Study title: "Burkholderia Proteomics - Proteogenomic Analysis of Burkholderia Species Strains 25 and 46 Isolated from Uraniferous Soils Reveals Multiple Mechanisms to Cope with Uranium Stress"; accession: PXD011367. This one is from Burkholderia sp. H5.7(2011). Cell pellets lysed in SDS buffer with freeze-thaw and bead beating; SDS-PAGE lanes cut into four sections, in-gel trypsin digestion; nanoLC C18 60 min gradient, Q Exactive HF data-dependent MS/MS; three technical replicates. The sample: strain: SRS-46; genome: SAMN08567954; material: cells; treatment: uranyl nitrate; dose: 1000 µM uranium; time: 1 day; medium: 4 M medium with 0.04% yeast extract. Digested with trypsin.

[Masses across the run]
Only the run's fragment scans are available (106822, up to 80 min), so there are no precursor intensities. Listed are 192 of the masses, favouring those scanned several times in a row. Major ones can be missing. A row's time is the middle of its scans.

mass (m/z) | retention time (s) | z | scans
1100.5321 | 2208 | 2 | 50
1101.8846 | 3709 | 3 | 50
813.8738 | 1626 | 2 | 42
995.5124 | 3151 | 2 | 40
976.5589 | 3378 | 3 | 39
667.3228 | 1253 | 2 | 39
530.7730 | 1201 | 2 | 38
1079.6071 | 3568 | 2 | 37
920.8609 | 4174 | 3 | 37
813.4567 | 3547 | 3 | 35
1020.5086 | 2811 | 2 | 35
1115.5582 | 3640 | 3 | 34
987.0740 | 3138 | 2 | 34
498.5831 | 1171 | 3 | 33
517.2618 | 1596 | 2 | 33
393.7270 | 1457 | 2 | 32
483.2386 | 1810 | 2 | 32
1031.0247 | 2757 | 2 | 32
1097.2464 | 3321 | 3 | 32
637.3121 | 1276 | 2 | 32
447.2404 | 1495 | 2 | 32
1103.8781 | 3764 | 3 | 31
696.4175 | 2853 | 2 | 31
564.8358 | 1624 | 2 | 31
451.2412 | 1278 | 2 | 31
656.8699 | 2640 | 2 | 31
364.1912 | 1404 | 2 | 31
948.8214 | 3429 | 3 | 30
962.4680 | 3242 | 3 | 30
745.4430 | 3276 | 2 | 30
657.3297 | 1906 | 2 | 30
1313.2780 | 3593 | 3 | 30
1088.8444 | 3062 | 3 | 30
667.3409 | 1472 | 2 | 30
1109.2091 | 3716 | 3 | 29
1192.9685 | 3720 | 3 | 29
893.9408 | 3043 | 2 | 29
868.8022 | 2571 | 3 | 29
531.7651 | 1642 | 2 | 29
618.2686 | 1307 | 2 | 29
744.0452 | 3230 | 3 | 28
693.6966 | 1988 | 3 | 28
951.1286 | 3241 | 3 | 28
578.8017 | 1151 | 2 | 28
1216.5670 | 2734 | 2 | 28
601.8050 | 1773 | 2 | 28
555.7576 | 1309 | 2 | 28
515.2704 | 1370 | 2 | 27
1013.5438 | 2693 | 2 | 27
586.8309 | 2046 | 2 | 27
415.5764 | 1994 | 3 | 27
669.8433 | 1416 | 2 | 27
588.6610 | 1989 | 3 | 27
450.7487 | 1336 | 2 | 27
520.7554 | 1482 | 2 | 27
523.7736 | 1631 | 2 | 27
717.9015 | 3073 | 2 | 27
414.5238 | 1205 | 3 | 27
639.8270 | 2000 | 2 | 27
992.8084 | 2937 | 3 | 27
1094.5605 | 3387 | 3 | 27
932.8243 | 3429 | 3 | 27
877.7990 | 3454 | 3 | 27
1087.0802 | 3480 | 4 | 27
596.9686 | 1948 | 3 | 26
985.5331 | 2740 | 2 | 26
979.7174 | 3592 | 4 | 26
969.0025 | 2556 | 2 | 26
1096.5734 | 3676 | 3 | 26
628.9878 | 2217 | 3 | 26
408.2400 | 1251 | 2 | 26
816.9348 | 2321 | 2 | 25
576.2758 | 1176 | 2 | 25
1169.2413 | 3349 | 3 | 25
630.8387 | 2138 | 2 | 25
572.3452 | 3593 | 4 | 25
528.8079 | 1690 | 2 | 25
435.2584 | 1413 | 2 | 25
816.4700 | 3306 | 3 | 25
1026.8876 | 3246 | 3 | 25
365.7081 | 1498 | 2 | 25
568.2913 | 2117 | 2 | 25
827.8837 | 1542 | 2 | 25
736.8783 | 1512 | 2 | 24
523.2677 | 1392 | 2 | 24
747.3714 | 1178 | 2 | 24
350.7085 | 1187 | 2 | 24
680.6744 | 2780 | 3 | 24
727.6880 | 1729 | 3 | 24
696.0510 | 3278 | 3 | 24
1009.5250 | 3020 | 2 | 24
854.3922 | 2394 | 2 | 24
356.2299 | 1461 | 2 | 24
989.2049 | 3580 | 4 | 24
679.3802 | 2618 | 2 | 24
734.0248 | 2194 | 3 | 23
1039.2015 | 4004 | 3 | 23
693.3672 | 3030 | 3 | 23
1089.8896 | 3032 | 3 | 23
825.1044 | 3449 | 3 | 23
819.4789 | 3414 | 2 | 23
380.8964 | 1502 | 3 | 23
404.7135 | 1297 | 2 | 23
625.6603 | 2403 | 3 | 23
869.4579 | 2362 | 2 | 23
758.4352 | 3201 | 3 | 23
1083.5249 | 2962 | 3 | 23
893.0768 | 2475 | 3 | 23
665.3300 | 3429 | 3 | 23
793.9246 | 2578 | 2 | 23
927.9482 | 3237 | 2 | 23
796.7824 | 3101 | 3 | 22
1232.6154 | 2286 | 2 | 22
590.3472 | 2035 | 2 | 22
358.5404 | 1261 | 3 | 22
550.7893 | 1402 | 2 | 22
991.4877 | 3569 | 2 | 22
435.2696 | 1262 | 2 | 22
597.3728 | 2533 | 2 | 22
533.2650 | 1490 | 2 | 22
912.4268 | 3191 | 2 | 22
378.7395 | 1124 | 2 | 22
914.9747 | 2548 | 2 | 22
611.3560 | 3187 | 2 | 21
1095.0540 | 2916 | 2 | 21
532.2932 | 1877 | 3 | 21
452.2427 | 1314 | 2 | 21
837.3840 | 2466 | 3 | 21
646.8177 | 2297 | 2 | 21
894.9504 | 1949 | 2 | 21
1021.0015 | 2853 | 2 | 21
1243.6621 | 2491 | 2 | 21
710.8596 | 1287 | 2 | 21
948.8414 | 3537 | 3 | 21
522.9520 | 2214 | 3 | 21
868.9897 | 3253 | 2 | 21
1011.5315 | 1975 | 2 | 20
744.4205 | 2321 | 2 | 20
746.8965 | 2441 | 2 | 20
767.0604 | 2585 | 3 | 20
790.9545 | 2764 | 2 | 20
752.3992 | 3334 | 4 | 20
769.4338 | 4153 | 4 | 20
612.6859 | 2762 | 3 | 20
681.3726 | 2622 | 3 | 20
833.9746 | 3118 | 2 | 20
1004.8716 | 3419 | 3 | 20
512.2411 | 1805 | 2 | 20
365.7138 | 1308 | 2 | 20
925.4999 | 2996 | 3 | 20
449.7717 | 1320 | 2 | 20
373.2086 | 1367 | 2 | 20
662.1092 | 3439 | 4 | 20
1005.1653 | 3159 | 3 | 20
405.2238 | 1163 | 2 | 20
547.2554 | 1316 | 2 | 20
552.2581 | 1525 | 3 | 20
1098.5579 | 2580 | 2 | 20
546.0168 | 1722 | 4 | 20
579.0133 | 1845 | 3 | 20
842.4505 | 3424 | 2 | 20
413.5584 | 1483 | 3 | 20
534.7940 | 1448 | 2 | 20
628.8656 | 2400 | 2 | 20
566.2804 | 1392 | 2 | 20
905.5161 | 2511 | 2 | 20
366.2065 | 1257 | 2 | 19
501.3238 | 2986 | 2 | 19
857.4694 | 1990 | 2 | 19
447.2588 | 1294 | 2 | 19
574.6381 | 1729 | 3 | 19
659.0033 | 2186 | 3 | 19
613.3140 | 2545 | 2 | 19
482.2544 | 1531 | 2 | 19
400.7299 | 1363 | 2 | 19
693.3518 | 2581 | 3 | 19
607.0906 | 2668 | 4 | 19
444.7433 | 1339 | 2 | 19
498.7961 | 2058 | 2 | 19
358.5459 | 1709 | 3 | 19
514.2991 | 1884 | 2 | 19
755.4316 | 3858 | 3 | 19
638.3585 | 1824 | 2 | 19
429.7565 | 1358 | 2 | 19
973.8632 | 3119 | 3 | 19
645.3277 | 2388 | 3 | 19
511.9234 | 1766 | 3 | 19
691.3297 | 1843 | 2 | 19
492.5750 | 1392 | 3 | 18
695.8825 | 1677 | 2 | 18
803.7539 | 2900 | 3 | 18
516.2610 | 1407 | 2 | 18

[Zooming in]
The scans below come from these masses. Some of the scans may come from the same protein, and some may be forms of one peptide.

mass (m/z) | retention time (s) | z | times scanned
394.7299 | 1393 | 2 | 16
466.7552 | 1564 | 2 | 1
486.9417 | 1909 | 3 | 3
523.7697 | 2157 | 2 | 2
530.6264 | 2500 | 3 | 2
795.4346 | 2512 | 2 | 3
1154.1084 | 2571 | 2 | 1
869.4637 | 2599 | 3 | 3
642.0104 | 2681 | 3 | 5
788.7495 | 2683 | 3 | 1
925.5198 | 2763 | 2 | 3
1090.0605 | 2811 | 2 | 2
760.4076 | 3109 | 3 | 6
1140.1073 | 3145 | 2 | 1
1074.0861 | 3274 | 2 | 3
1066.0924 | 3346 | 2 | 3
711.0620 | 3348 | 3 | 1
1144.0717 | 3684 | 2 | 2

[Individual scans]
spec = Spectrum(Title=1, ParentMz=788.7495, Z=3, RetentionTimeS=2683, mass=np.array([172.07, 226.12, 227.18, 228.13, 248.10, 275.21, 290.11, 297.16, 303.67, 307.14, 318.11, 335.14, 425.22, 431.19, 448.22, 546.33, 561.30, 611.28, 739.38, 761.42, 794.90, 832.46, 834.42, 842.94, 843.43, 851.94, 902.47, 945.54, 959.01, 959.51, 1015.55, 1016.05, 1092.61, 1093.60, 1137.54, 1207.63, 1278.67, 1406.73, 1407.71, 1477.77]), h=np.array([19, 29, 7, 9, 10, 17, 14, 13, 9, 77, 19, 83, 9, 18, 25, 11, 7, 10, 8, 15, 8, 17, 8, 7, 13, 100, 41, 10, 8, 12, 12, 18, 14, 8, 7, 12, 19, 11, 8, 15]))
Top hit: (+57.02)-NYLLTPQAQADFLASQGVDKK [probable, 85%] / other [unlikely, 15%]
From: Thiol:disulfide interchange protein (BGV66_07860, A0A104VG65, Burkholderia ubonensis)
Labelled peaks:
| m/z | ion |
|---|---|
| 851.94 | y16++ |
| 335.14 | b2 |
| 307.14 | a2 |
| 902.47 | y17++ |
| 226.12 | internal PQ |
| 448.22 | b3 |
| 318.11 | b2-NH3 |
| 1278.67 | y12 |
| 172.07 | b1 |
| 1016.05 | y19++ isotope |
| 431.19 | b3-NH3 |
| 832.46 | y8 |
| 275.21 | y2 |
| 761.42 | y7 |
| 1477.77 | y14 |
| 1092.61 | y10 |
| 297.16 | internal PQA |
| 843.43 | y16-NH3++ |
| 1207.63 | y11 |
| 959.51 | y18++ isotope |
| 1015.55 | y19++ |
| 1406.73 | y13 |
| 546.33 | y5 |
| 945.54 | y9 |
| 611.28 | internal PQAQAD |
| 425.22 | internal PQAQ |
| 959.01 | y18++ |
| 739.38 | y14++ |
| 794.90 | y15-NH3++ |
| 561.30 | b4 |
| 227.18 | internal LL |
| 842.94 | y16-H2O++ |

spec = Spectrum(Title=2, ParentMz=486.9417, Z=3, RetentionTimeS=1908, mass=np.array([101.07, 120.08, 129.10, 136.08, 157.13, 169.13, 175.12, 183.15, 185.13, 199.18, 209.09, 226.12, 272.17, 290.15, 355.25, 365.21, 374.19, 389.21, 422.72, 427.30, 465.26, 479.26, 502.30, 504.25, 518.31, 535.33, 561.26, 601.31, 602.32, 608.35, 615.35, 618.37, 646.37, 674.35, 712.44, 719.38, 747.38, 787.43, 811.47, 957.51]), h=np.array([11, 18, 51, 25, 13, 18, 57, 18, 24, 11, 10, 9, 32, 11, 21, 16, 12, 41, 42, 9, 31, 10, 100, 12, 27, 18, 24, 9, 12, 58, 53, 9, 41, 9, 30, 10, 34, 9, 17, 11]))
Top hit: DKFRAEPILVDR [confident, 99%]
From: Thioredoxin reductase (WI38_06255, A0A117XC27, Burkholderia ubonensis)
Labelled peaks:
| m/z | ion |
|---|---|
| 502.30 | y4 |
| 608.35 | y10++ |
| 175.12 | y1 |
| 422.72 | b7++ |
| 389.21 | y3 |
| 747.38 | b6 |
| 712.44 | y6 |
| 120.08 | F immonium |
| 374.19 | b6++ |
| 504.25 | internal FRAE |
| 957.51 | b8 |
| 290.15 | y2 |
| 719.38 | a6 |
| 479.26 | b8++ |
| 226.12 | b2-H2O |
| 601.31 | b5-NH3 |
Probably co-isolated: RVVYQPVTIEPR (3+, m/z 486.28): y2 272.17, b3 355.25, b4 518.31, y5 615.35, b5 646.37, y7 811.47

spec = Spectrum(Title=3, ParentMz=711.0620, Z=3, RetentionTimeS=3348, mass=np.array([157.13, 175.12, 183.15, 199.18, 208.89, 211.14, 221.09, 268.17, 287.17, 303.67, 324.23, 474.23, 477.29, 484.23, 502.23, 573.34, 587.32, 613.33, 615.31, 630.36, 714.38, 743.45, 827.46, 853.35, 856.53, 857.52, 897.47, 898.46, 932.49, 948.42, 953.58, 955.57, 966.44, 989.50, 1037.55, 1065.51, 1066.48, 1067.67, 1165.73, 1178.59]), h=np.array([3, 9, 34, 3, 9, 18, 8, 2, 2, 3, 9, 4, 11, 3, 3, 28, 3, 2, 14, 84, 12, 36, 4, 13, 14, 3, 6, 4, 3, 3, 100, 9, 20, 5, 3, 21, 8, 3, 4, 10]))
Top hit: YGMPSGPYLVLPLLGPSTLR [confident, 99%]
From: ABC transporter (CO711_10350, A0ABN5CVY4, Burkholderia cepacia)
Labelled peaks:
| m/z | ion |
|---|---|
| 953.58 | y9 |
| 630.36 | y6 |
| 743.45 | y7 |
| 183.15 | internal LP-CO |
| 573.34 | y5 |
| 1065.51 | b10 |
| 966.44 | b9 |
| 211.14 | internal LP |
| 856.53 | y8 |
| 853.35 | b8 |
| 477.29 | y9++ |
| 1178.59 | b11 |
| 324.23 | internal LPL |
| 175.12 | y1 |
| 221.09 | b2 |
| 1165.73 | y11 |
| 502.23 | internal PSGPY |
| 287.17 | y5++ |
| 613.33 | y6-NH3 |
| 268.17 | internal LGP |

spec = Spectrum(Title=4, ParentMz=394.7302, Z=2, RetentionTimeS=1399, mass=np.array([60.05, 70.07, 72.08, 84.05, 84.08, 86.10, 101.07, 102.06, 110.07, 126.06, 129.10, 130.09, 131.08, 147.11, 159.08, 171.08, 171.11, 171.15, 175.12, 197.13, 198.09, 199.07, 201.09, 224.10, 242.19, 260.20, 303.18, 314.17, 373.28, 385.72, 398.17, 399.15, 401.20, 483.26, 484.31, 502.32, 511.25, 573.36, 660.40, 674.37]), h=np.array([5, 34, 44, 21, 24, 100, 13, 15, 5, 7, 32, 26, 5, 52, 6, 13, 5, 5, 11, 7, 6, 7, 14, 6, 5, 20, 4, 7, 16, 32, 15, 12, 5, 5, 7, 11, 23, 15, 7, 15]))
Top hit: QSAELLK [confident, 98%]
From: Thiol:disulfide interchange protein (BGV66_07860, A0A104VG65, Burkholderia ubonensis)
Labelled peaks:
| m/z | ion |
|---|---|
| 86.10 | L/I immonium |
| 147.11 | y1 |
| 129.10 | y1-H2O |
| 385.72 | p-H2O++ |
| 130.09 | y1-NH3 |
| 84.08 | K-NH3 immonium |
| 511.25 | b5-H2O |
| 84.05 | E-H2O immonium |
| 260.20 | y2 |
| 373.28 | y3 |
| 102.06 | E immonium |
| 398.17 | b4-H2O |
| 573.36 | y5 |
| 201.09 | internal AE |
| 101.07 | a1 |
| 399.15 | b4-NH3 |
| 502.32 | y4 |
| 660.40 | y6 |
| 484.31 | y4-H2O |
| 199.07 | b2-NH3 |
| 314.17 | internal AEL |
| 198.09 | b2-H2O |
| 159.08 | internal SA |
| 60.05 | S immonium |
| 242.19 | y2-H2O |
| 131.08 | internal SA-CO |
| 401.20 | internal SAEL |

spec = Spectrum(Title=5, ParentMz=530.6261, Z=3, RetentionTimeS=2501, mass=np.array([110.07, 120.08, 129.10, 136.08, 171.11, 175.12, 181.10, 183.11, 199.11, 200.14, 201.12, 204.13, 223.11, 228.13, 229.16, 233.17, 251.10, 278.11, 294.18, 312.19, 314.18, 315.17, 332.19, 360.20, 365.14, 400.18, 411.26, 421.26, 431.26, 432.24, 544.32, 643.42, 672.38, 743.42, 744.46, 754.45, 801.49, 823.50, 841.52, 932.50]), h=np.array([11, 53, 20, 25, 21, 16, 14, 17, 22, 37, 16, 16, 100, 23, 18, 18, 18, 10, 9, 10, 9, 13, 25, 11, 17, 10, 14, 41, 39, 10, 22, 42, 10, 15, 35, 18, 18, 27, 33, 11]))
Top hit: SYNIDGVPTIVVQGK [confident, 99%]
From: Thiol:disulfide interchange protein (BGV66_07860, A0A104VG65, Burkholderia ubonensis)
Labelled peaks:
| m/z | ion |
|---|---|
| 223.11 | a2 |
| 643.42 | y6 |
| 421.26 | y8++ |
| 431.26 | y4 |
| 200.14 | internal NI-CO |
| 744.46 | y7 |
| 841.52 | y8 |
| 823.50 | y8-H2O |
| 136.08 | Y immonium |
| 332.19 | y3 |
| 228.13 | internal NI |
| 199.11 | internal PT |
| 171.11 | internal PT-CO |
| 129.10 | y1-H2O |
| 251.10 | b2 |
| 365.14 | b3 |
| 204.13 | y2 |
| 181.10 | internal PT-H2O |
| 411.26 | internal VPTI |
| 315.17 | y3-NH3 |
| 312.19 | internal PTI |
| 400.18 | internal NIDG |
| 278.11 | internal YN |
| 314.18 | y3-H2O |
| 294.18 | internal PTI-H2O |

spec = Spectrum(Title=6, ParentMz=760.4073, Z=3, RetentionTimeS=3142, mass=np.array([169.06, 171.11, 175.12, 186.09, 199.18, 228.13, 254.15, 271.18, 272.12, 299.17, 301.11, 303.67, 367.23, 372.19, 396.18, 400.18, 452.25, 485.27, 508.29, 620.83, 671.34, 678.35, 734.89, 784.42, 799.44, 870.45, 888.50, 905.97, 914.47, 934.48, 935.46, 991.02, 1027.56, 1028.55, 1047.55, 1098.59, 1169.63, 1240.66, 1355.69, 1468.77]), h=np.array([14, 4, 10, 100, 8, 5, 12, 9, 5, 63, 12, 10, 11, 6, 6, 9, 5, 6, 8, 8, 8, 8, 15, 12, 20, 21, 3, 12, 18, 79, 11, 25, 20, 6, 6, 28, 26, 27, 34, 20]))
Top hit: ANLLGAGDVLDAAALDKYSFVR [confident, 99%]
From: ABC transporter (CO711_10350, A0ABN5CVY4, Burkholderia cepacia)
Labelled peaks:
| m/z | ion |
|---|---|
| 186.09 | b2 |
| 934.48 | y18++ |
| 299.17 | b3 |
| 1355.69 | y12 |
| 1098.59 | y9 |
| 1240.66 | y11 |
| 1169.63 | y10 |
| 991.02 | y19++ |
| 870.45 | y16++ |
| 1468.77 | y13 |
| 1027.56 | y8 |
| 799.44 | y6 |
| 914.47 | y7 |
| 734.89 | y13++ |
| 169.06 | b2-NH3 |
| 905.97 | y17++ |
| 784.42 | y14++ |
| 301.11 | internal GAGD |
| 175.12 | y1 |
| 271.18 | a3 |
| 678.35 | y12++ |
| 508.29 | y4 |
| 671.34 | y5 |
| 620.83 | y11++ |
| 1047.55 | y20++ |
| 452.25 | b5-NH3 |
| 228.13 | internal NL |
| 272.12 | internal GDV |
| 171.11 | internal LG |

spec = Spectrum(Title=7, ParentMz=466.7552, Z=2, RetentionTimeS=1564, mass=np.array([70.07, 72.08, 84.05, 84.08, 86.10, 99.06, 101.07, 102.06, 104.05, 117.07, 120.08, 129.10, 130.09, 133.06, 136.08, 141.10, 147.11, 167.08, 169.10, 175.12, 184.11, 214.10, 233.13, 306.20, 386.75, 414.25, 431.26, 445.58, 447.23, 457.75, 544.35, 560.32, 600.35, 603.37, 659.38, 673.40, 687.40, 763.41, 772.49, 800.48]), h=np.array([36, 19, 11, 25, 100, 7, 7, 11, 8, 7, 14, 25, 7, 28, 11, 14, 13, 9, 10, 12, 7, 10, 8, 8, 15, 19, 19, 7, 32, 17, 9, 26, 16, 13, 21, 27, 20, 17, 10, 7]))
Top hit: QMLISNAR [confident, 99%]
From: ABC transporter (CO711_10350, A0ABN5CVY4, Burkholderia cepacia)
Labelled peaks:
| m/z | ion |
|---|---|
| 86.10 | L/I immonium |
| 447.23 | y4 |
| 673.40 | y6 |
| 560.32 | y5 |
| 457.75 | p-H2O++ |
| 175.12 | y1 |
| 84.05 | Q-NH3 immonium |
| 104.05 | M immonium |
| 101.07 | a1 |

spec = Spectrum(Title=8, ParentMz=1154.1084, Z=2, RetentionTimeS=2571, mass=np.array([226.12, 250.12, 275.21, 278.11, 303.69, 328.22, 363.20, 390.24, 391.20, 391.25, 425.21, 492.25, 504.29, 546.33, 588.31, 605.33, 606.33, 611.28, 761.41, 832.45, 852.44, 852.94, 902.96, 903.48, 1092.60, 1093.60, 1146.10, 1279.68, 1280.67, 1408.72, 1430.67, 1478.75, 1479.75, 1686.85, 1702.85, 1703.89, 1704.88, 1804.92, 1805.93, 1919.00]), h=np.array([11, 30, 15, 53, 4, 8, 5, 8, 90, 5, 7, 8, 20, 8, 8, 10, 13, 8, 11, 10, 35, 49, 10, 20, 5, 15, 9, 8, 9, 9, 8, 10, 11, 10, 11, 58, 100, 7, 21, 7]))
Against scan 1, the neutral mass is about 57.02 Da lighter. Shared peaks include that scan's y2, y5, y7, y8 and y10. Shifted by that mass: that scan's b2 to 278.11, b3 to 391.20, b4 to 504.29.
Top hit: NYLLTPQAQADFLASQGVDKK [confident, 99%]
From: Thiol:disulfide interchange protein (BGV66_07860, A0A104VG65, Burkholderia ubonensis)
Labelled peaks:
| m/z | ion |
|---|---|
| 391.20 | b3 |
| 278.11 | b2 |
| 250.12 | a2 |
| 504.29 | b4 |
| 275.21 | y2 |
| 1702.85 | y16 |
| 761.41 | y7 |
| 605.33 | b5 |
| 832.45 | y8 |
| 328.22 | internal LLT |
| 546.33 | y5 |
| 588.31 | b5-NH3 |
| 611.28 | internal PQAQAD |
| 390.24 | y3 |
| 425.21 | internal PQAQ |
| 363.20 | a3 |
| 1092.60 | y10 |

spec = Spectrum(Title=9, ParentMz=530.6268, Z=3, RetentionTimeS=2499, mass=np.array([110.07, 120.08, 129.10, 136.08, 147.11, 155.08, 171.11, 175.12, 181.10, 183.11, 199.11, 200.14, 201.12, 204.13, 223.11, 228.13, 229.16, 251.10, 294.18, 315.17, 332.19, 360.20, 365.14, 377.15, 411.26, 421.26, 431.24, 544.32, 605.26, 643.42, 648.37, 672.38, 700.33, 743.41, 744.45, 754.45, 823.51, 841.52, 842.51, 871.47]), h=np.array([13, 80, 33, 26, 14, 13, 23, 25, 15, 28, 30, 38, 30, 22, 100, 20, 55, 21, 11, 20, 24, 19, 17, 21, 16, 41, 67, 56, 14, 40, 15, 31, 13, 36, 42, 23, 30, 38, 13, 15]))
Same precursor as scan 5 and at about the same time. Recurring here: scan 5's b2, b3, y2, y3, y6, y7, y8 and y8++.
Top hit: SYNIDGVPTIVVQGK [confident, 99%]
From: Thiol:disulfide interchange protein (BGV66_07860, A0A104VG65, Burkholderia ubonensis)
Labelled peaks:
| m/z | ion |
|---|---|
| 223.11 | a2 |
| 744.45 | y7 |
| 421.26 | y8++ |
| 643.42 | y6 |
| 841.52 | y8 |
| 129.10 | y1-H2O |
| 823.51 | y8-H2O |
| 136.08 | Y immonium |
| 332.19 | y3 |
| 204.13 | y2 |
| 251.10 | b2 |
| 315.17 | y3-NH3 |
| 365.14 | b3 |
| 411.26 | internal VPTI |
| 147.11 | y1 |

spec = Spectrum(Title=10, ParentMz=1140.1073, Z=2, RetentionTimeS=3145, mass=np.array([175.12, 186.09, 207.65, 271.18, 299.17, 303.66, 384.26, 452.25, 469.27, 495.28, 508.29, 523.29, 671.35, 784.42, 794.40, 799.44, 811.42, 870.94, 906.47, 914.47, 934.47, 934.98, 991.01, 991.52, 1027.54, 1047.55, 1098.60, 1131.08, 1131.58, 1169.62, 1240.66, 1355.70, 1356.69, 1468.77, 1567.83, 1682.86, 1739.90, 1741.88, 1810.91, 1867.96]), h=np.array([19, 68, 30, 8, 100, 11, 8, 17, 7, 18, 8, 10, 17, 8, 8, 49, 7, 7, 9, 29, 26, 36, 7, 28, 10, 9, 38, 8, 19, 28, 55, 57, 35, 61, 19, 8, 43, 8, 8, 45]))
Same neutral mass as scan 6, in a different charge state and at about the same time. Shared peaks include that scan's y10, y11, y12, y13, y14++, y18++, y19++ and y20++.
Top hit: ANLLGAGDVLDAAALDKYSFVR [confident, 99%]
From: ABC transporter (CO711_10350, A0ABN5CVY4, Burkholderia cepacia)
Labelled peaks:
| m/z | ion |
|---|---|
| 299.17 | b3 |
| 186.09 | b2 |
| 1468.77 | y13 |
| 1355.70 | y12 |
| 1240.66 | y11 |
| 799.44 | y6 |
| 1867.96 | y18 |
| 1739.90 | y16 |
| 1098.60 | y9 |
| 934.98 | y18++ isotope |
| 914.47 | y7 |
| 1169.62 | y10 |
| 934.47 | y18++ |
| 175.12 | y1 |
| 1131.58 | p-NH3++ |
| 1567.83 | y14 |
| 452.25 | b5-NH3 |
| 671.35 | y5 |
| 523.29 | b6-NH3 |
| 1027.54 | y8 |
| 1047.55 | y20++ |
| 508.29 | y4 |
| 794.40 | b9-NH3 |
| 271.18 | a3 |
| 1682.86 | y15 |
| 1131.08 | p-H2O++ |
| 1810.91 | y17 |
| 784.42 | y14++ |
| 991.01 | y19++ |
| 469.27 | b5 |
| 811.42 | b9 |

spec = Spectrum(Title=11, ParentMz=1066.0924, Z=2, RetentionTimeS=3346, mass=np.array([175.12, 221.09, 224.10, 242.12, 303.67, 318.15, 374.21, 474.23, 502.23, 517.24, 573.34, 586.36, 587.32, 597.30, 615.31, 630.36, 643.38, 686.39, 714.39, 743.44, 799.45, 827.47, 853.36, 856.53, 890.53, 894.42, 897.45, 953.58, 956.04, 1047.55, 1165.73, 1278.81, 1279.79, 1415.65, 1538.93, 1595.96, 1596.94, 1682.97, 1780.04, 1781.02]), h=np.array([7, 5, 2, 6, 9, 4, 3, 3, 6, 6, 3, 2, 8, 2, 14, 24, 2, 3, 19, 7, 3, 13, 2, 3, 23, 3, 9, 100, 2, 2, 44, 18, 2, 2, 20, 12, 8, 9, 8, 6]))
The same neutral mass as scan 3, in a different charge state and at about the same time. Shared peaks include scan 3's b8, y1, y5, y6, y7, y8, y9 and y11.
Top hit: YGMPSGPYLVLPLLGPSTLR [confident, 99%]
From: ABC transporter (CO711_10350, A0ABN5CVY4, Burkholderia cepacia)
Labelled peaks:
| m/z | ion |
|---|---|
| 953.58 | y9 |
| 1165.73 | y11 |
| 630.36 | y6 |
| 890.53 | y17++ |
| 1538.93 | y14 |
| 1278.81 | y12 |
| 615.31 | internal PSGPYL |
| 1595.96 | y15 |
| 1682.97 | y16 |
| 1780.04 | y17 |
| 175.12 | y1 |
| 743.44 | y7 |
| 242.12 | internal PSG |
| 502.23 | internal PSGPY |
| 221.09 | b2 |
| 318.15 | internal GPY |
| 374.21 | internal PYL |
| 573.34 | y5 |
| 856.53 | y8 |
| 956.04 | y18++ |
| 853.36 | b8 |
| 586.36 | internal PYLVL |
| 224.10 | internal PSG-H2O |

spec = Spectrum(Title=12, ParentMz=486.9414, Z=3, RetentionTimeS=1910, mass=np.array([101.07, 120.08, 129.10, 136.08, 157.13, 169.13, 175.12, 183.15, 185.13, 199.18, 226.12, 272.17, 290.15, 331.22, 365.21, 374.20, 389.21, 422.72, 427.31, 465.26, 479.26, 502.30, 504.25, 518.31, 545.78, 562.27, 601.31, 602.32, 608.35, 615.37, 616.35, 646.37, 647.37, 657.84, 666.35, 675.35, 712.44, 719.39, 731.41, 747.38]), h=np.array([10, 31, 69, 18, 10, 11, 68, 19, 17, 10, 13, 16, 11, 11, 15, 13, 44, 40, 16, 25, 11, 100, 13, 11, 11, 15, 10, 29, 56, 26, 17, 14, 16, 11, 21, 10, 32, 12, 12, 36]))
Same precursor as scan 2 and at about the same time. Shared peaks include that scan's b7++, b8++, y1, y2, y3, y4, y6 and y10++.
Top hit: DKFRAEPILVDR [confident, 99%]
From: Thioredoxin reductase (WI38_06255, A0A117XC27, Burkholderia ubonensis)
Labelled peaks:
| m/z | ion |
|---|---|
| 502.30 | y4 |
| 175.12 | y1 |
| 608.35 | y10++ |
| 389.21 | y3 |
| 422.72 | b7++ |
| 747.38 | b6 |
| 712.44 | y6 |
| 120.08 | F immonium |
| 374.20 | b6++ |
| 226.12 | b2-H2O |
| 719.39 | a6 |
| 479.26 | b8++ |
| 290.15 | y2 |
| 601.31 | b5-NH3 |

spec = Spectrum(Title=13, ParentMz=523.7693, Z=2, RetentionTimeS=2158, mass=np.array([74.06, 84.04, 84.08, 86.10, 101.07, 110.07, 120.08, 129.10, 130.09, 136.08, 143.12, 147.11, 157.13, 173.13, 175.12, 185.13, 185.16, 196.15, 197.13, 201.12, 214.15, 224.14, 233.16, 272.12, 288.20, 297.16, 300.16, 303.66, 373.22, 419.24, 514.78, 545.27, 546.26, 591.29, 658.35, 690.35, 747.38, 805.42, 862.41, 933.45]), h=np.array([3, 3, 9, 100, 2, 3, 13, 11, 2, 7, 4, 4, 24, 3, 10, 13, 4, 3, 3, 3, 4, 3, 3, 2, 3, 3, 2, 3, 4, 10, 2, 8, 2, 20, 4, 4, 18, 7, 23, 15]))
Top hit: IADGVGDIMR [likely, 70%] / IADGVGDLMR [unlikely, 30%]
Leucine and isoleucine cannot be told apart here.
From: ABC transporter (CO711_10350, A0ABN5CVY4, Burkholderia cepacia)
Labelled peaks (first sequence):
| m/z | ion |
|---|---|
| 86.10 | L/I immonium |
| 157.13 | a2 |
| 862.41 | y8 |
| 591.29 | y5 |
| 747.38 | y7 |
| 933.45 | y9 |
| 185.13 | b2 |
| 419.24 | y3 |
| 175.12 | y1 |
| 690.35 | y6 |
| 272.12 | internal DGV |
| 300.16 | b3 |

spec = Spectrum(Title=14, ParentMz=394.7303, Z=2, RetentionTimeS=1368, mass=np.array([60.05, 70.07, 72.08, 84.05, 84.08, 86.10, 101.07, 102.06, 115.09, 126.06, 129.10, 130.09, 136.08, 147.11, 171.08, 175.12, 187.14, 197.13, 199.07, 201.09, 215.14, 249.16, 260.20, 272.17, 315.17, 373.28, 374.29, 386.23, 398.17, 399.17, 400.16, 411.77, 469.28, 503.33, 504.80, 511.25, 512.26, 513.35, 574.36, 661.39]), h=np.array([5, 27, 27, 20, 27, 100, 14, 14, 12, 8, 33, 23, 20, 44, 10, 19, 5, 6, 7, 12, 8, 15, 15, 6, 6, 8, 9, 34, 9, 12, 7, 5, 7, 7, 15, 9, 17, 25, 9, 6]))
Top hit: QSAELLK [possible, 45%] / other [possible, 55%]
From: Thiol:disulfide interchange protein (BGV66_07860, A0A104VG65, Burkholderia ubonensis), if the peptide is right
Labelled peaks:
| m/z | ion |
|---|---|
| 86.10 | L/I immonium |
| 147.11 | y1 |
| 129.10 | y1-H2O |
| 84.08 | K-NH3 immonium |
| 130.09 | y1-NH3 |
| 84.05 | E-H2O immonium |
| 260.20 | y2 |
| 101.07 | a1 |
| 102.06 | E immonium |
| 398.17 | b4-H2O |
| 511.25 | b5-H2O |
| 373.28 | y3 |
| 199.07 | b2-NH3 |
| 60.05 | S immonium |

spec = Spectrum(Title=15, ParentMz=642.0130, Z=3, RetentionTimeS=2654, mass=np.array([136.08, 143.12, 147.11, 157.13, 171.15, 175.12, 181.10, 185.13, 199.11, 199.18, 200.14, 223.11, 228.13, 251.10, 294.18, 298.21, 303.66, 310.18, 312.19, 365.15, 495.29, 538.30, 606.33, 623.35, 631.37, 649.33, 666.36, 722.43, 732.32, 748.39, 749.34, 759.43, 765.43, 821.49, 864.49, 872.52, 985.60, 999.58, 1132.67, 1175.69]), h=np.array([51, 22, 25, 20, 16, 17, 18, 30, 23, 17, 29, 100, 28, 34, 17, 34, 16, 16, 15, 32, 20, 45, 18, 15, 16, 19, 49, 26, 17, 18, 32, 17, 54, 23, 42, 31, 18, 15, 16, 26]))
Against scan 9, the neutral mass is about 334.16 Da heavier. Shared peaks include that scan's b2, b3 and y1. Shifted by that mass: that scan's y2 to 538.30 (y4 here), y3 to 666.36 (y5 here), y8 to 1175.69 (y10 here).
Top hit: SYNIDGVPTIVVQGK(+43.01)YK [probable, 90%]
From: Thiol:disulfide interchange protein (BGV66_07860, A0A104VG65, Burkholderia ubonensis)
Labelled peaks:
| m/z | ion |
|---|---|
| 223.11 | a2 |
| 765.43 | y6 |
| 136.08 | Y immonium |
| 666.36 | y5 |
| 538.30 | y4 |
| 864.49 | y7 |
| 251.10 | b2 |
| 365.15 | b3 |
| 749.34 | b7 |
| 200.14 | internal NI-CO |
| 228.13 | internal NI |
| 1175.69 | y10 |
| 147.11 | y1 |
| 199.11 | internal PT |
| 649.33 | y5-NH3 |
| 181.10 | internal PT-H2O |
| 748.39 | y6-NH3 |
| 732.32 | b7-NH3 |
| 294.18 | internal PTI-H2O |
| 310.18 | y2 |
| 312.19 | internal PTI |

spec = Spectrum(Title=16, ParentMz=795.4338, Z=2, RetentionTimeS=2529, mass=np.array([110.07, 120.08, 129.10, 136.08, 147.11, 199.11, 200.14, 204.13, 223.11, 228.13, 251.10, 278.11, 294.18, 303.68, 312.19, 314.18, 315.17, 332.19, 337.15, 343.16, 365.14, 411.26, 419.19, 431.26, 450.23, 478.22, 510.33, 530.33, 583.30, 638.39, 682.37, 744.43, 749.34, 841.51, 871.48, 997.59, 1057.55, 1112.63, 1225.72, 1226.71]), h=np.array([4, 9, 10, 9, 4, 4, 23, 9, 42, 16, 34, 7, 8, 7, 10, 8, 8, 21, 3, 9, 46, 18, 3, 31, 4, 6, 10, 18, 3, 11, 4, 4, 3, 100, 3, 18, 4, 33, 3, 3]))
Same neutral mass as scan 5, at another charge and at about the same time. The peaks in common include scan 5's b2, b3, y2, y3, y4 and y8.
Top hit: SYNIDGVPTIVVQGK [confident, 99%]
From: Thiol:disulfide interchange protein (BGV66_07860, A0A104VG65, Burkholderia ubonensis)
Labelled peaks:
| m/z | ion |
|---|---|
| 841.51 | y8 |
| 365.14 | b3 |
| 223.11 | a2 |
| 251.10 | b2 |
| 1112.63 | y11 |
| 431.26 | y4 |
| 200.14 | internal NI-CO |
| 332.19 | y3 |
| 530.33 | y5 |
| 997.59 | y10 |
| 411.26 | internal VPTI |
| 228.13 | internal NI |
| 638.39 | internal PTIVVQ |
| 510.33 | internal PTIVV |
| 129.10 | y1-H2O |
| 312.19 | internal PTI |
| 204.13 | y2 |
| 343.16 | internal NID |
| 136.08 | Y immonium |
| 315.17 | y3-NH3 |
| 294.18 | internal PTI-H2O |
| 314.18 | y3-H2O |
| 278.11 | internal YN |
| 478.22 | b4 |
| 450.23 | a4 |
| 147.11 | y1 |
| 199.11 | internal PT |
| 1226.71 | y12 isotope |
| 749.34 | b7 |
| 1225.72 | y12 |
| 337.15 | a3 |

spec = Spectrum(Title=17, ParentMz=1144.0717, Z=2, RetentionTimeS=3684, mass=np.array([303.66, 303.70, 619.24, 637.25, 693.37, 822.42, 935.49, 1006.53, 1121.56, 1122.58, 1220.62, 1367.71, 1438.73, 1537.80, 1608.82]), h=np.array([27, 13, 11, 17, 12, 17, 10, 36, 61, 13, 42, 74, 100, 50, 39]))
Top hit: ISAEDYAVAFVDALEQGSFVR [confident, 99%]
From: 3-beta hydroxysteroid dehydrogenase (WS90_18970, A0A103UB55, Burkholderia cepacia)
Labelled peaks:
| m/z | ion |
|---|---|
| 1438.73 | y13 |
| 1367.71 | y12 |
| 1121.56 | y10 |
| 1537.80 | y14 |
| 1220.62 | y11 |
| 1608.82 | y15 |
| 1006.53 | y9 |
| 822.42 | y7 |
| 693.37 | y6 |
| 935.49 | y8 |

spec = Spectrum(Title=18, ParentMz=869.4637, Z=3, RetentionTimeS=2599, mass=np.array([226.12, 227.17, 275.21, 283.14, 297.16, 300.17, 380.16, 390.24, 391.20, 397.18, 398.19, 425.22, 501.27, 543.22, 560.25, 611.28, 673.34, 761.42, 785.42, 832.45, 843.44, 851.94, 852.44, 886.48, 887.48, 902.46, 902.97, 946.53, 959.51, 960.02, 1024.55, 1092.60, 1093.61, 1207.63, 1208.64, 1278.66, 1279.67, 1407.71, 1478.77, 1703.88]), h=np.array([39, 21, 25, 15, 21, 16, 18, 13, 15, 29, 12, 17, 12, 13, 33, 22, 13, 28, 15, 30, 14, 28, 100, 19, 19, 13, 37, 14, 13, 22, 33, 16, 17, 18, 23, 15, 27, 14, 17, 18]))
Against scan 1, the neutral mass is about 242.14 Da heavier. Recurring here: scan 1's y2, y7, y8, y10, y11, y12, y16++ and y17++.
Top hit: QK(+43.01)NYLLTPQAQADFLASQGVDKK [probable, 85%] / other [unlikely, 15%]
From: Thiol:disulfide interchange protein (BGV66_07860, A0A104VG65, Burkholderia ubonensis)
Labelled peaks:
| m/z | ion |
|---|---|
| 226.12 | internal PQ |
| 560.25 | b4-NH3 |
| 832.45 | y8 |
| 397.18 | b3-NH3 |
| 851.94 | y16++ |
| 761.42 | y7 |
| 275.21 | y2 |
| 1208.64 | y11 isotope |
| 611.28 | internal PQAQAD |
| 227.17 | internal LL |
| 297.16 | internal PQA |
| 887.48 | b7-NH3 |
| 886.48 | b7-H2O |
| 1207.63 | y11 |
| 425.22 | internal PQAQ |
| 1092.60 | y10 |
| 300.17 | b2 |
| 283.14 | b2-NH3 |
| 785.42 | b6-H2O |
| 1278.66 | y12 |
| 391.20 | internal NYL |
| 843.44 | y16-NH3++ |
| 390.24 | y3 |
| 902.46 | y17++ |
| 673.34 | b5-NH3 |
| 501.27 | b8++ |

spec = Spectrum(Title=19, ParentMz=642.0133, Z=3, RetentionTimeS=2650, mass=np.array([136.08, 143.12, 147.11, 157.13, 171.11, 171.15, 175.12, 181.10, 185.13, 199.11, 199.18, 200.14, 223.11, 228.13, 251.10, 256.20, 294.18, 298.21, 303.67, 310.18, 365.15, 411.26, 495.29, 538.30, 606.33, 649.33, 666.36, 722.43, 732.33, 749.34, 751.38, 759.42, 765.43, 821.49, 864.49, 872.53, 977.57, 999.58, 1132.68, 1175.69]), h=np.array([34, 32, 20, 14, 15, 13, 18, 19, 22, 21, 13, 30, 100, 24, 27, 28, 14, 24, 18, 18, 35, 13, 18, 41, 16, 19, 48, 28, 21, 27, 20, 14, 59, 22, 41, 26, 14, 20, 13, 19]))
The same precursor as scan 15 and at about the same time. Shared peaks include that scan's b3, b7, y1, y2, y4, y5, y6 and y7.
Top hit: SYNIDGVPTIVVQGK(+43.01)YK [probable, 90%]
From: Thiol:disulfide interchange protein (BGV66_07860, A0A104VG65, Burkholderia ubonensis)
Labelled peaks:
| m/z | ion |
|---|---|
| 223.11 | a2 |
| 765.43 | y6 |
| 666.36 | y5 |
| 864.49 | y7 |
| 538.30 | y4 |
| 365.15 | b3 |
| 136.08 | Y immonium |
| 200.14 | internal NI-CO |
| 749.34 | b7 |
| 251.10 | b2 |
| 228.13 | internal NI |
| 199.11 | internal PT |
| 732.33 | b7-NH3 |
| 147.11 | y1 |
| 649.33 | y5-NH3 |
| 181.10 | internal PT-H2O |
| 310.18 | y2 |
| 171.11 | internal PT-CO |
| 977.57 | y8 |
| 411.26 | internal VPTI |

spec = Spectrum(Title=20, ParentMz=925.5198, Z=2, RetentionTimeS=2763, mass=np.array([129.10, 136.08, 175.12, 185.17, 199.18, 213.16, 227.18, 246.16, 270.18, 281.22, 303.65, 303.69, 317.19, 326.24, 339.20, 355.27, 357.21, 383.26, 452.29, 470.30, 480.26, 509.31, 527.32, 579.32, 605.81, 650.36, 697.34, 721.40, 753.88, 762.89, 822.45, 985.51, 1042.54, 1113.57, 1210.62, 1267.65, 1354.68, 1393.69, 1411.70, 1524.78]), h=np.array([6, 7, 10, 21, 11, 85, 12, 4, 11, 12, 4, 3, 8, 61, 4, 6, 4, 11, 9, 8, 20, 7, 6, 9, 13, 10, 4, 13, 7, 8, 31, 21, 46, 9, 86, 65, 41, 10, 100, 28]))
Top hit: VLILGSGPAGYTAAVYAAR [confident, 99%]
From: Thioredoxin reductase (WI38_06255, A0A117XC27, Burkholderia ubonensis)
Labelled peaks:
| m/z | ion |
|---|---|
| 1411.70 | y15 |
| 1210.62 | y12 |
| 213.16 | b2 |
| 1267.65 | y13 |
| 326.24 | b3 |
| 1042.54 | y10 |
| 1354.68 | y14 |
| 822.45 | y8 |
| 1524.78 | y16 |
| 985.51 | y9 |
| 185.17 | a2 |
| 480.26 | y4 |
| 721.40 | y7 |
| 605.81 | y12++ |
| 227.18 | internal LI |
| 199.18 | internal LI-CO |
| 1393.69 | y15-H2O |
| 175.12 | y1 |
| 650.36 | y6 |
| 1113.57 | y11 |
| 579.32 | y5 |
| 317.19 | y3 |
| 762.89 | y16++ |
| 136.08 | Y immonium |
| 753.88 | y16-H2O++ |
| 246.16 | y2 |

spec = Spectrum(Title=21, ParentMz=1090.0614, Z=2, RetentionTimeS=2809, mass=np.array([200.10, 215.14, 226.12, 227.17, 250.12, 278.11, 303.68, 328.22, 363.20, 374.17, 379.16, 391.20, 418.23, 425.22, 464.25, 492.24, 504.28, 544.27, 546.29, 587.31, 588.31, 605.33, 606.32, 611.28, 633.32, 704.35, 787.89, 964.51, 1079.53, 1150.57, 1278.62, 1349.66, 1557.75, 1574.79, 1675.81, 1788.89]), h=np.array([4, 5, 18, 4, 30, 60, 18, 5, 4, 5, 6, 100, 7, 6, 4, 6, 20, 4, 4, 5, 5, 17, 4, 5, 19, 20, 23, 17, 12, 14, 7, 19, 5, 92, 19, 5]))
Relative to scan 8, the neutral mass is about 128.09 Da lighter. The peaks in common include scan 8's b2, b3, b4 and b5. Shifted by that mass: scan 8's y5 to 418.23 (y4 here), y7 to 633.32 (y6 here), y8 to 704.35 (y7 here), y10 to 964.51 (y9 here), y16 to 1574.79 (y15 here).
Top hit: NYLLTPQAQADFLASQGVDK [confident, 99%]
From: Thiol:disulfide interchange protein (BGV66_07860, A0A104VG65, Burkholderia ubonensis)
Labelled peaks:
| m/z | ion |
|---|---|
| 391.20 | b3 |
| 1574.79 | y15 |
| 278.11 | b2 |
| 250.12 | a2 |
| 787.89 | y15++ |
| 704.35 | y7 |
| 504.28 | b4 |
| 633.32 | y6 |
| 1675.81 | y16 |
| 1349.66 | y13 |
| 226.12 | internal PQ |
| 605.33 | b5 |
| 964.51 | y9 |
| 1150.57 | y11 |
| 1079.53 | y10 |
| 1278.62 | y12 |
| 418.23 | y4 |
| 425.22 | internal PQAQ |
| 374.17 | b3-NH3 |
| 328.22 | internal LLT |
| 588.31 | b5-NH3 |
| 1557.75 | y15-NH3 |
| 1788.89 | y17 |
| 587.31 | b5-H2O |
| 215.14 | internal LT |
| 363.20 | a3 |
| 546.29 | y5 |
| 227.17 | internal LL |
| 200.10 | internal QA |

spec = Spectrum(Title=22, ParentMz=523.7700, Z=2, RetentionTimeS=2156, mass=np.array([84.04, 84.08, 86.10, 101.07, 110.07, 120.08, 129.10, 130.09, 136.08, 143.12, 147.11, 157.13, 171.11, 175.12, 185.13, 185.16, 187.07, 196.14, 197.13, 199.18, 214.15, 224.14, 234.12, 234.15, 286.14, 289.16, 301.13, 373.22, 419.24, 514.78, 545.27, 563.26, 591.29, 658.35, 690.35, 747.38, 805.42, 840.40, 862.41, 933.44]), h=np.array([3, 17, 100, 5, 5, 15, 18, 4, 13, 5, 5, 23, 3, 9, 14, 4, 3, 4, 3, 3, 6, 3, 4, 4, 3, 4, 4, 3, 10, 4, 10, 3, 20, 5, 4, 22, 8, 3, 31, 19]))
Top hit: IADGVGDIMR [likely, 70%] / IADGVGDLMR [unlikely, 30%]
Leucine and isoleucine cannot be told apart here.
From: ABC transporter (CO711_10350, A0ABN5CVY4, Burkholderia cepacia)
Labelled peaks (first sequence):
| m/z | ion |
|---|---|
| 86.10 | L/I immonium |
| 862.41 | y8 |
| 157.13 | a2 |
| 747.38 | y7 |
| 591.29 | y5 |
| 933.44 | y9 |
| 185.13 | b2 |
| 419.24 | y3 |
| 175.12 | y1 |
| 690.35 | y6 |
| 286.14 | internal GDI |
| 187.07 | internal AD |
Probably co-isolated: QLFIGDTPR (2+, m/z 523.78): y3 373.22, y5 545.27, y6 658.35, y7 805.42

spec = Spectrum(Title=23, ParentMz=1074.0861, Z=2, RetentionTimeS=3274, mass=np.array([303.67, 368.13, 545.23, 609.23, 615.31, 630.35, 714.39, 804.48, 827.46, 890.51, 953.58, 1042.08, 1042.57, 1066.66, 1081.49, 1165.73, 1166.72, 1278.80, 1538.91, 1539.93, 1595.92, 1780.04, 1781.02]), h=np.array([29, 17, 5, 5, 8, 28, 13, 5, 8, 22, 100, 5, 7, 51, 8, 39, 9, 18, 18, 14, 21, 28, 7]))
Compared with scan 11, this peptide measures about 15.99 Da heavier. Shared peaks include that scan's y6, y9, y11, y12, y14, y17 and y17++.
Top hit: YGM(+15.99)PSGPYLVLPLLGPSTLR [probable, 90%]
From: ABC transporter (CO711_10350, A0ABN5CVY4, Burkholderia cepacia)
Labelled peaks:
| m/z | ion |
|---|---|
| 953.58 | y9 |
| 1066.66 | y10 |
| 1165.73 | y11 |
| 630.35 | y6 |
| 1780.04 | y17 |
| 890.51 | y17++ |
| 1595.92 | y15 |
| 1278.80 | y12 |
| 1538.91 | y14 |
| 368.13 | b3 |
| 615.31 | internal PSGPYL |
| 1081.49 | b10 |
| 1042.08 | p-CH4SO++ |
| 609.23 | b6 |

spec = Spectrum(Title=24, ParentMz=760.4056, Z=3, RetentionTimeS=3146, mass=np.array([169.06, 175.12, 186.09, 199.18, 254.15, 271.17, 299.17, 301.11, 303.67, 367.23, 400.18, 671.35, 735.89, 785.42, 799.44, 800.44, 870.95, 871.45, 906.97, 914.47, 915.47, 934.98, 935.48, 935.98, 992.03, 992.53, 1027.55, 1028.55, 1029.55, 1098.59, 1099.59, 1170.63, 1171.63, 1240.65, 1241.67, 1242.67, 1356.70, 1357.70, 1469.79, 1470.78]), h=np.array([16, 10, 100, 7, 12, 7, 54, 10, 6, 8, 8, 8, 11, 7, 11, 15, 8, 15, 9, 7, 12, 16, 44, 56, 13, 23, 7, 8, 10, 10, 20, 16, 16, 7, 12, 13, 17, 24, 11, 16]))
The same neutral mass as scan 10, in a different charge state and at about the same time. The peaks in common include scan 10's b3, y1, y5, y6, y7, y8, y9 and y11.
Top hit: ANLLGAGDVLDAAALDKYSFVR [probable, 90%]
From: ABC transporter (CO711_10350, A0ABN5CVY4, Burkholderia cepacia)
Labelled peaks:
| m/z | ion |
|---|---|
| 186.09 | b2 |
| 299.17 | b3 |
| 169.06 | b2-NH3 |
| 799.44 | y6 |
| 1029.55 | y8 2nd isotope |
| 175.12 | y1 |
| 301.11 | internal GAGD |
| 1098.59 | y9 |
| 1028.55 | y8 isotope |
| 671.35 | y5 |
| 271.17 | a3 |
| 914.47 | y7 |
| 1027.55 | y8 |
| 1240.65 | y11 |

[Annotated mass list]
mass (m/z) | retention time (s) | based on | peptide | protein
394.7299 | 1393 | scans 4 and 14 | QSAELLK | Thiol:disulfide interchange protein (A0A104VG65)
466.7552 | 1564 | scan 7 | QMLISNAR | ABC transporter (A0ABN5CVY4)
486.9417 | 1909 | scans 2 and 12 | DKFRAEPILVDR | Thioredoxin reductase (A0A117XC27)
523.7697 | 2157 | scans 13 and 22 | IADGVGDIMR (I or L uncertain) | ABC transporter (A0ABN5CVY4)
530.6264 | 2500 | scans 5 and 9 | SYNIDGVPTIVVQGK | Thiol:disulfide interchange protein (A0A104VG65)
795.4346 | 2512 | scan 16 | SYNIDGVPTIVVQGK | Thiol:disulfide interchange protein (A0A104VG65)
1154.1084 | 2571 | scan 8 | NYLLTPQAQADFLASQGVDKK | Thiol:disulfide interchange protein (A0A104VG65)
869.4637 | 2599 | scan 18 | QK(+43.01)NYLLTPQAQADFLASQGVDKK | Thiol:disulfide interchange protein (A0A104VG65)
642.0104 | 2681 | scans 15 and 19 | SYNIDGVPTIVVQGK(+43.01)YK | Thiol:disulfide interchange protein (A0A104VG65)
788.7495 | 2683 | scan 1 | (+57.02)-NYLLTPQAQADFLASQGVDKK | Thiol:disulfide interchange protein (A0A104VG65)
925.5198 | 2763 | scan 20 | VLILGSGPAGYTAAVYAAR | Thioredoxin reductase (A0A117XC27)
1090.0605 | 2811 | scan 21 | NYLLTPQAQADFLASQGVDK | Thiol:disulfide interchange protein (A0A104VG65)
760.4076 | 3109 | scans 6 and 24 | ANLLGAGDVLDAAALDKYSFVR | ABC transporter (A0ABN5CVY4)
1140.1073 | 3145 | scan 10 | ANLLGAGDVLDAAALDKYSFVR | ABC transporter (A0ABN5CVY4)
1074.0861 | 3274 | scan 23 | YGM(+15.99)PSGPYLVLPLLGPSTLR | ABC transporter (A0ABN5CVY4)
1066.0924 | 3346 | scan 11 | YGMPSGPYLVLPLLGPSTLR | ABC transporter (A0ABN5CVY4)
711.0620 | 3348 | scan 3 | YGMPSGPYLVLPLLGPSTLR | ABC transporter (A0ABN5CVY4)
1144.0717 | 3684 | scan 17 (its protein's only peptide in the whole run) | ISAEDYAVAFVDALEQGSFVR | 3-beta hydroxysteroid dehydrogenase (A0A103UB55) (rests on one peptide)

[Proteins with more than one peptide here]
- Scans 1, 4, 5, 8, 9, 15, 16, 18, 19 and 21: 6 peptides of Thiol:disulfide interchange protein (BGV66_07860, A0A104VG65, Burkholderia ubonensis). These scans cover residues 122-144 and 161-184 of its 212 residues. Scan 14 may belong here too.
- Scans 2, 12 and 20: 2 peptides of Thioredoxin reductase (WI38_06255, A0A117XC27, Burkholderia ubonensis). These scans cover residues 9-27 and 179-190 of its 320 residues.
- Scans 3, 6, 7, 10, 11, 13, 22, 23 and 24: 4 peptides of ABC transporter (CO711_10350, A0ABN5CVY4, Burkholderia cepacia). These scans cover residues 94-103, 138-157, 193-214 and 222-229 of its 321 residues.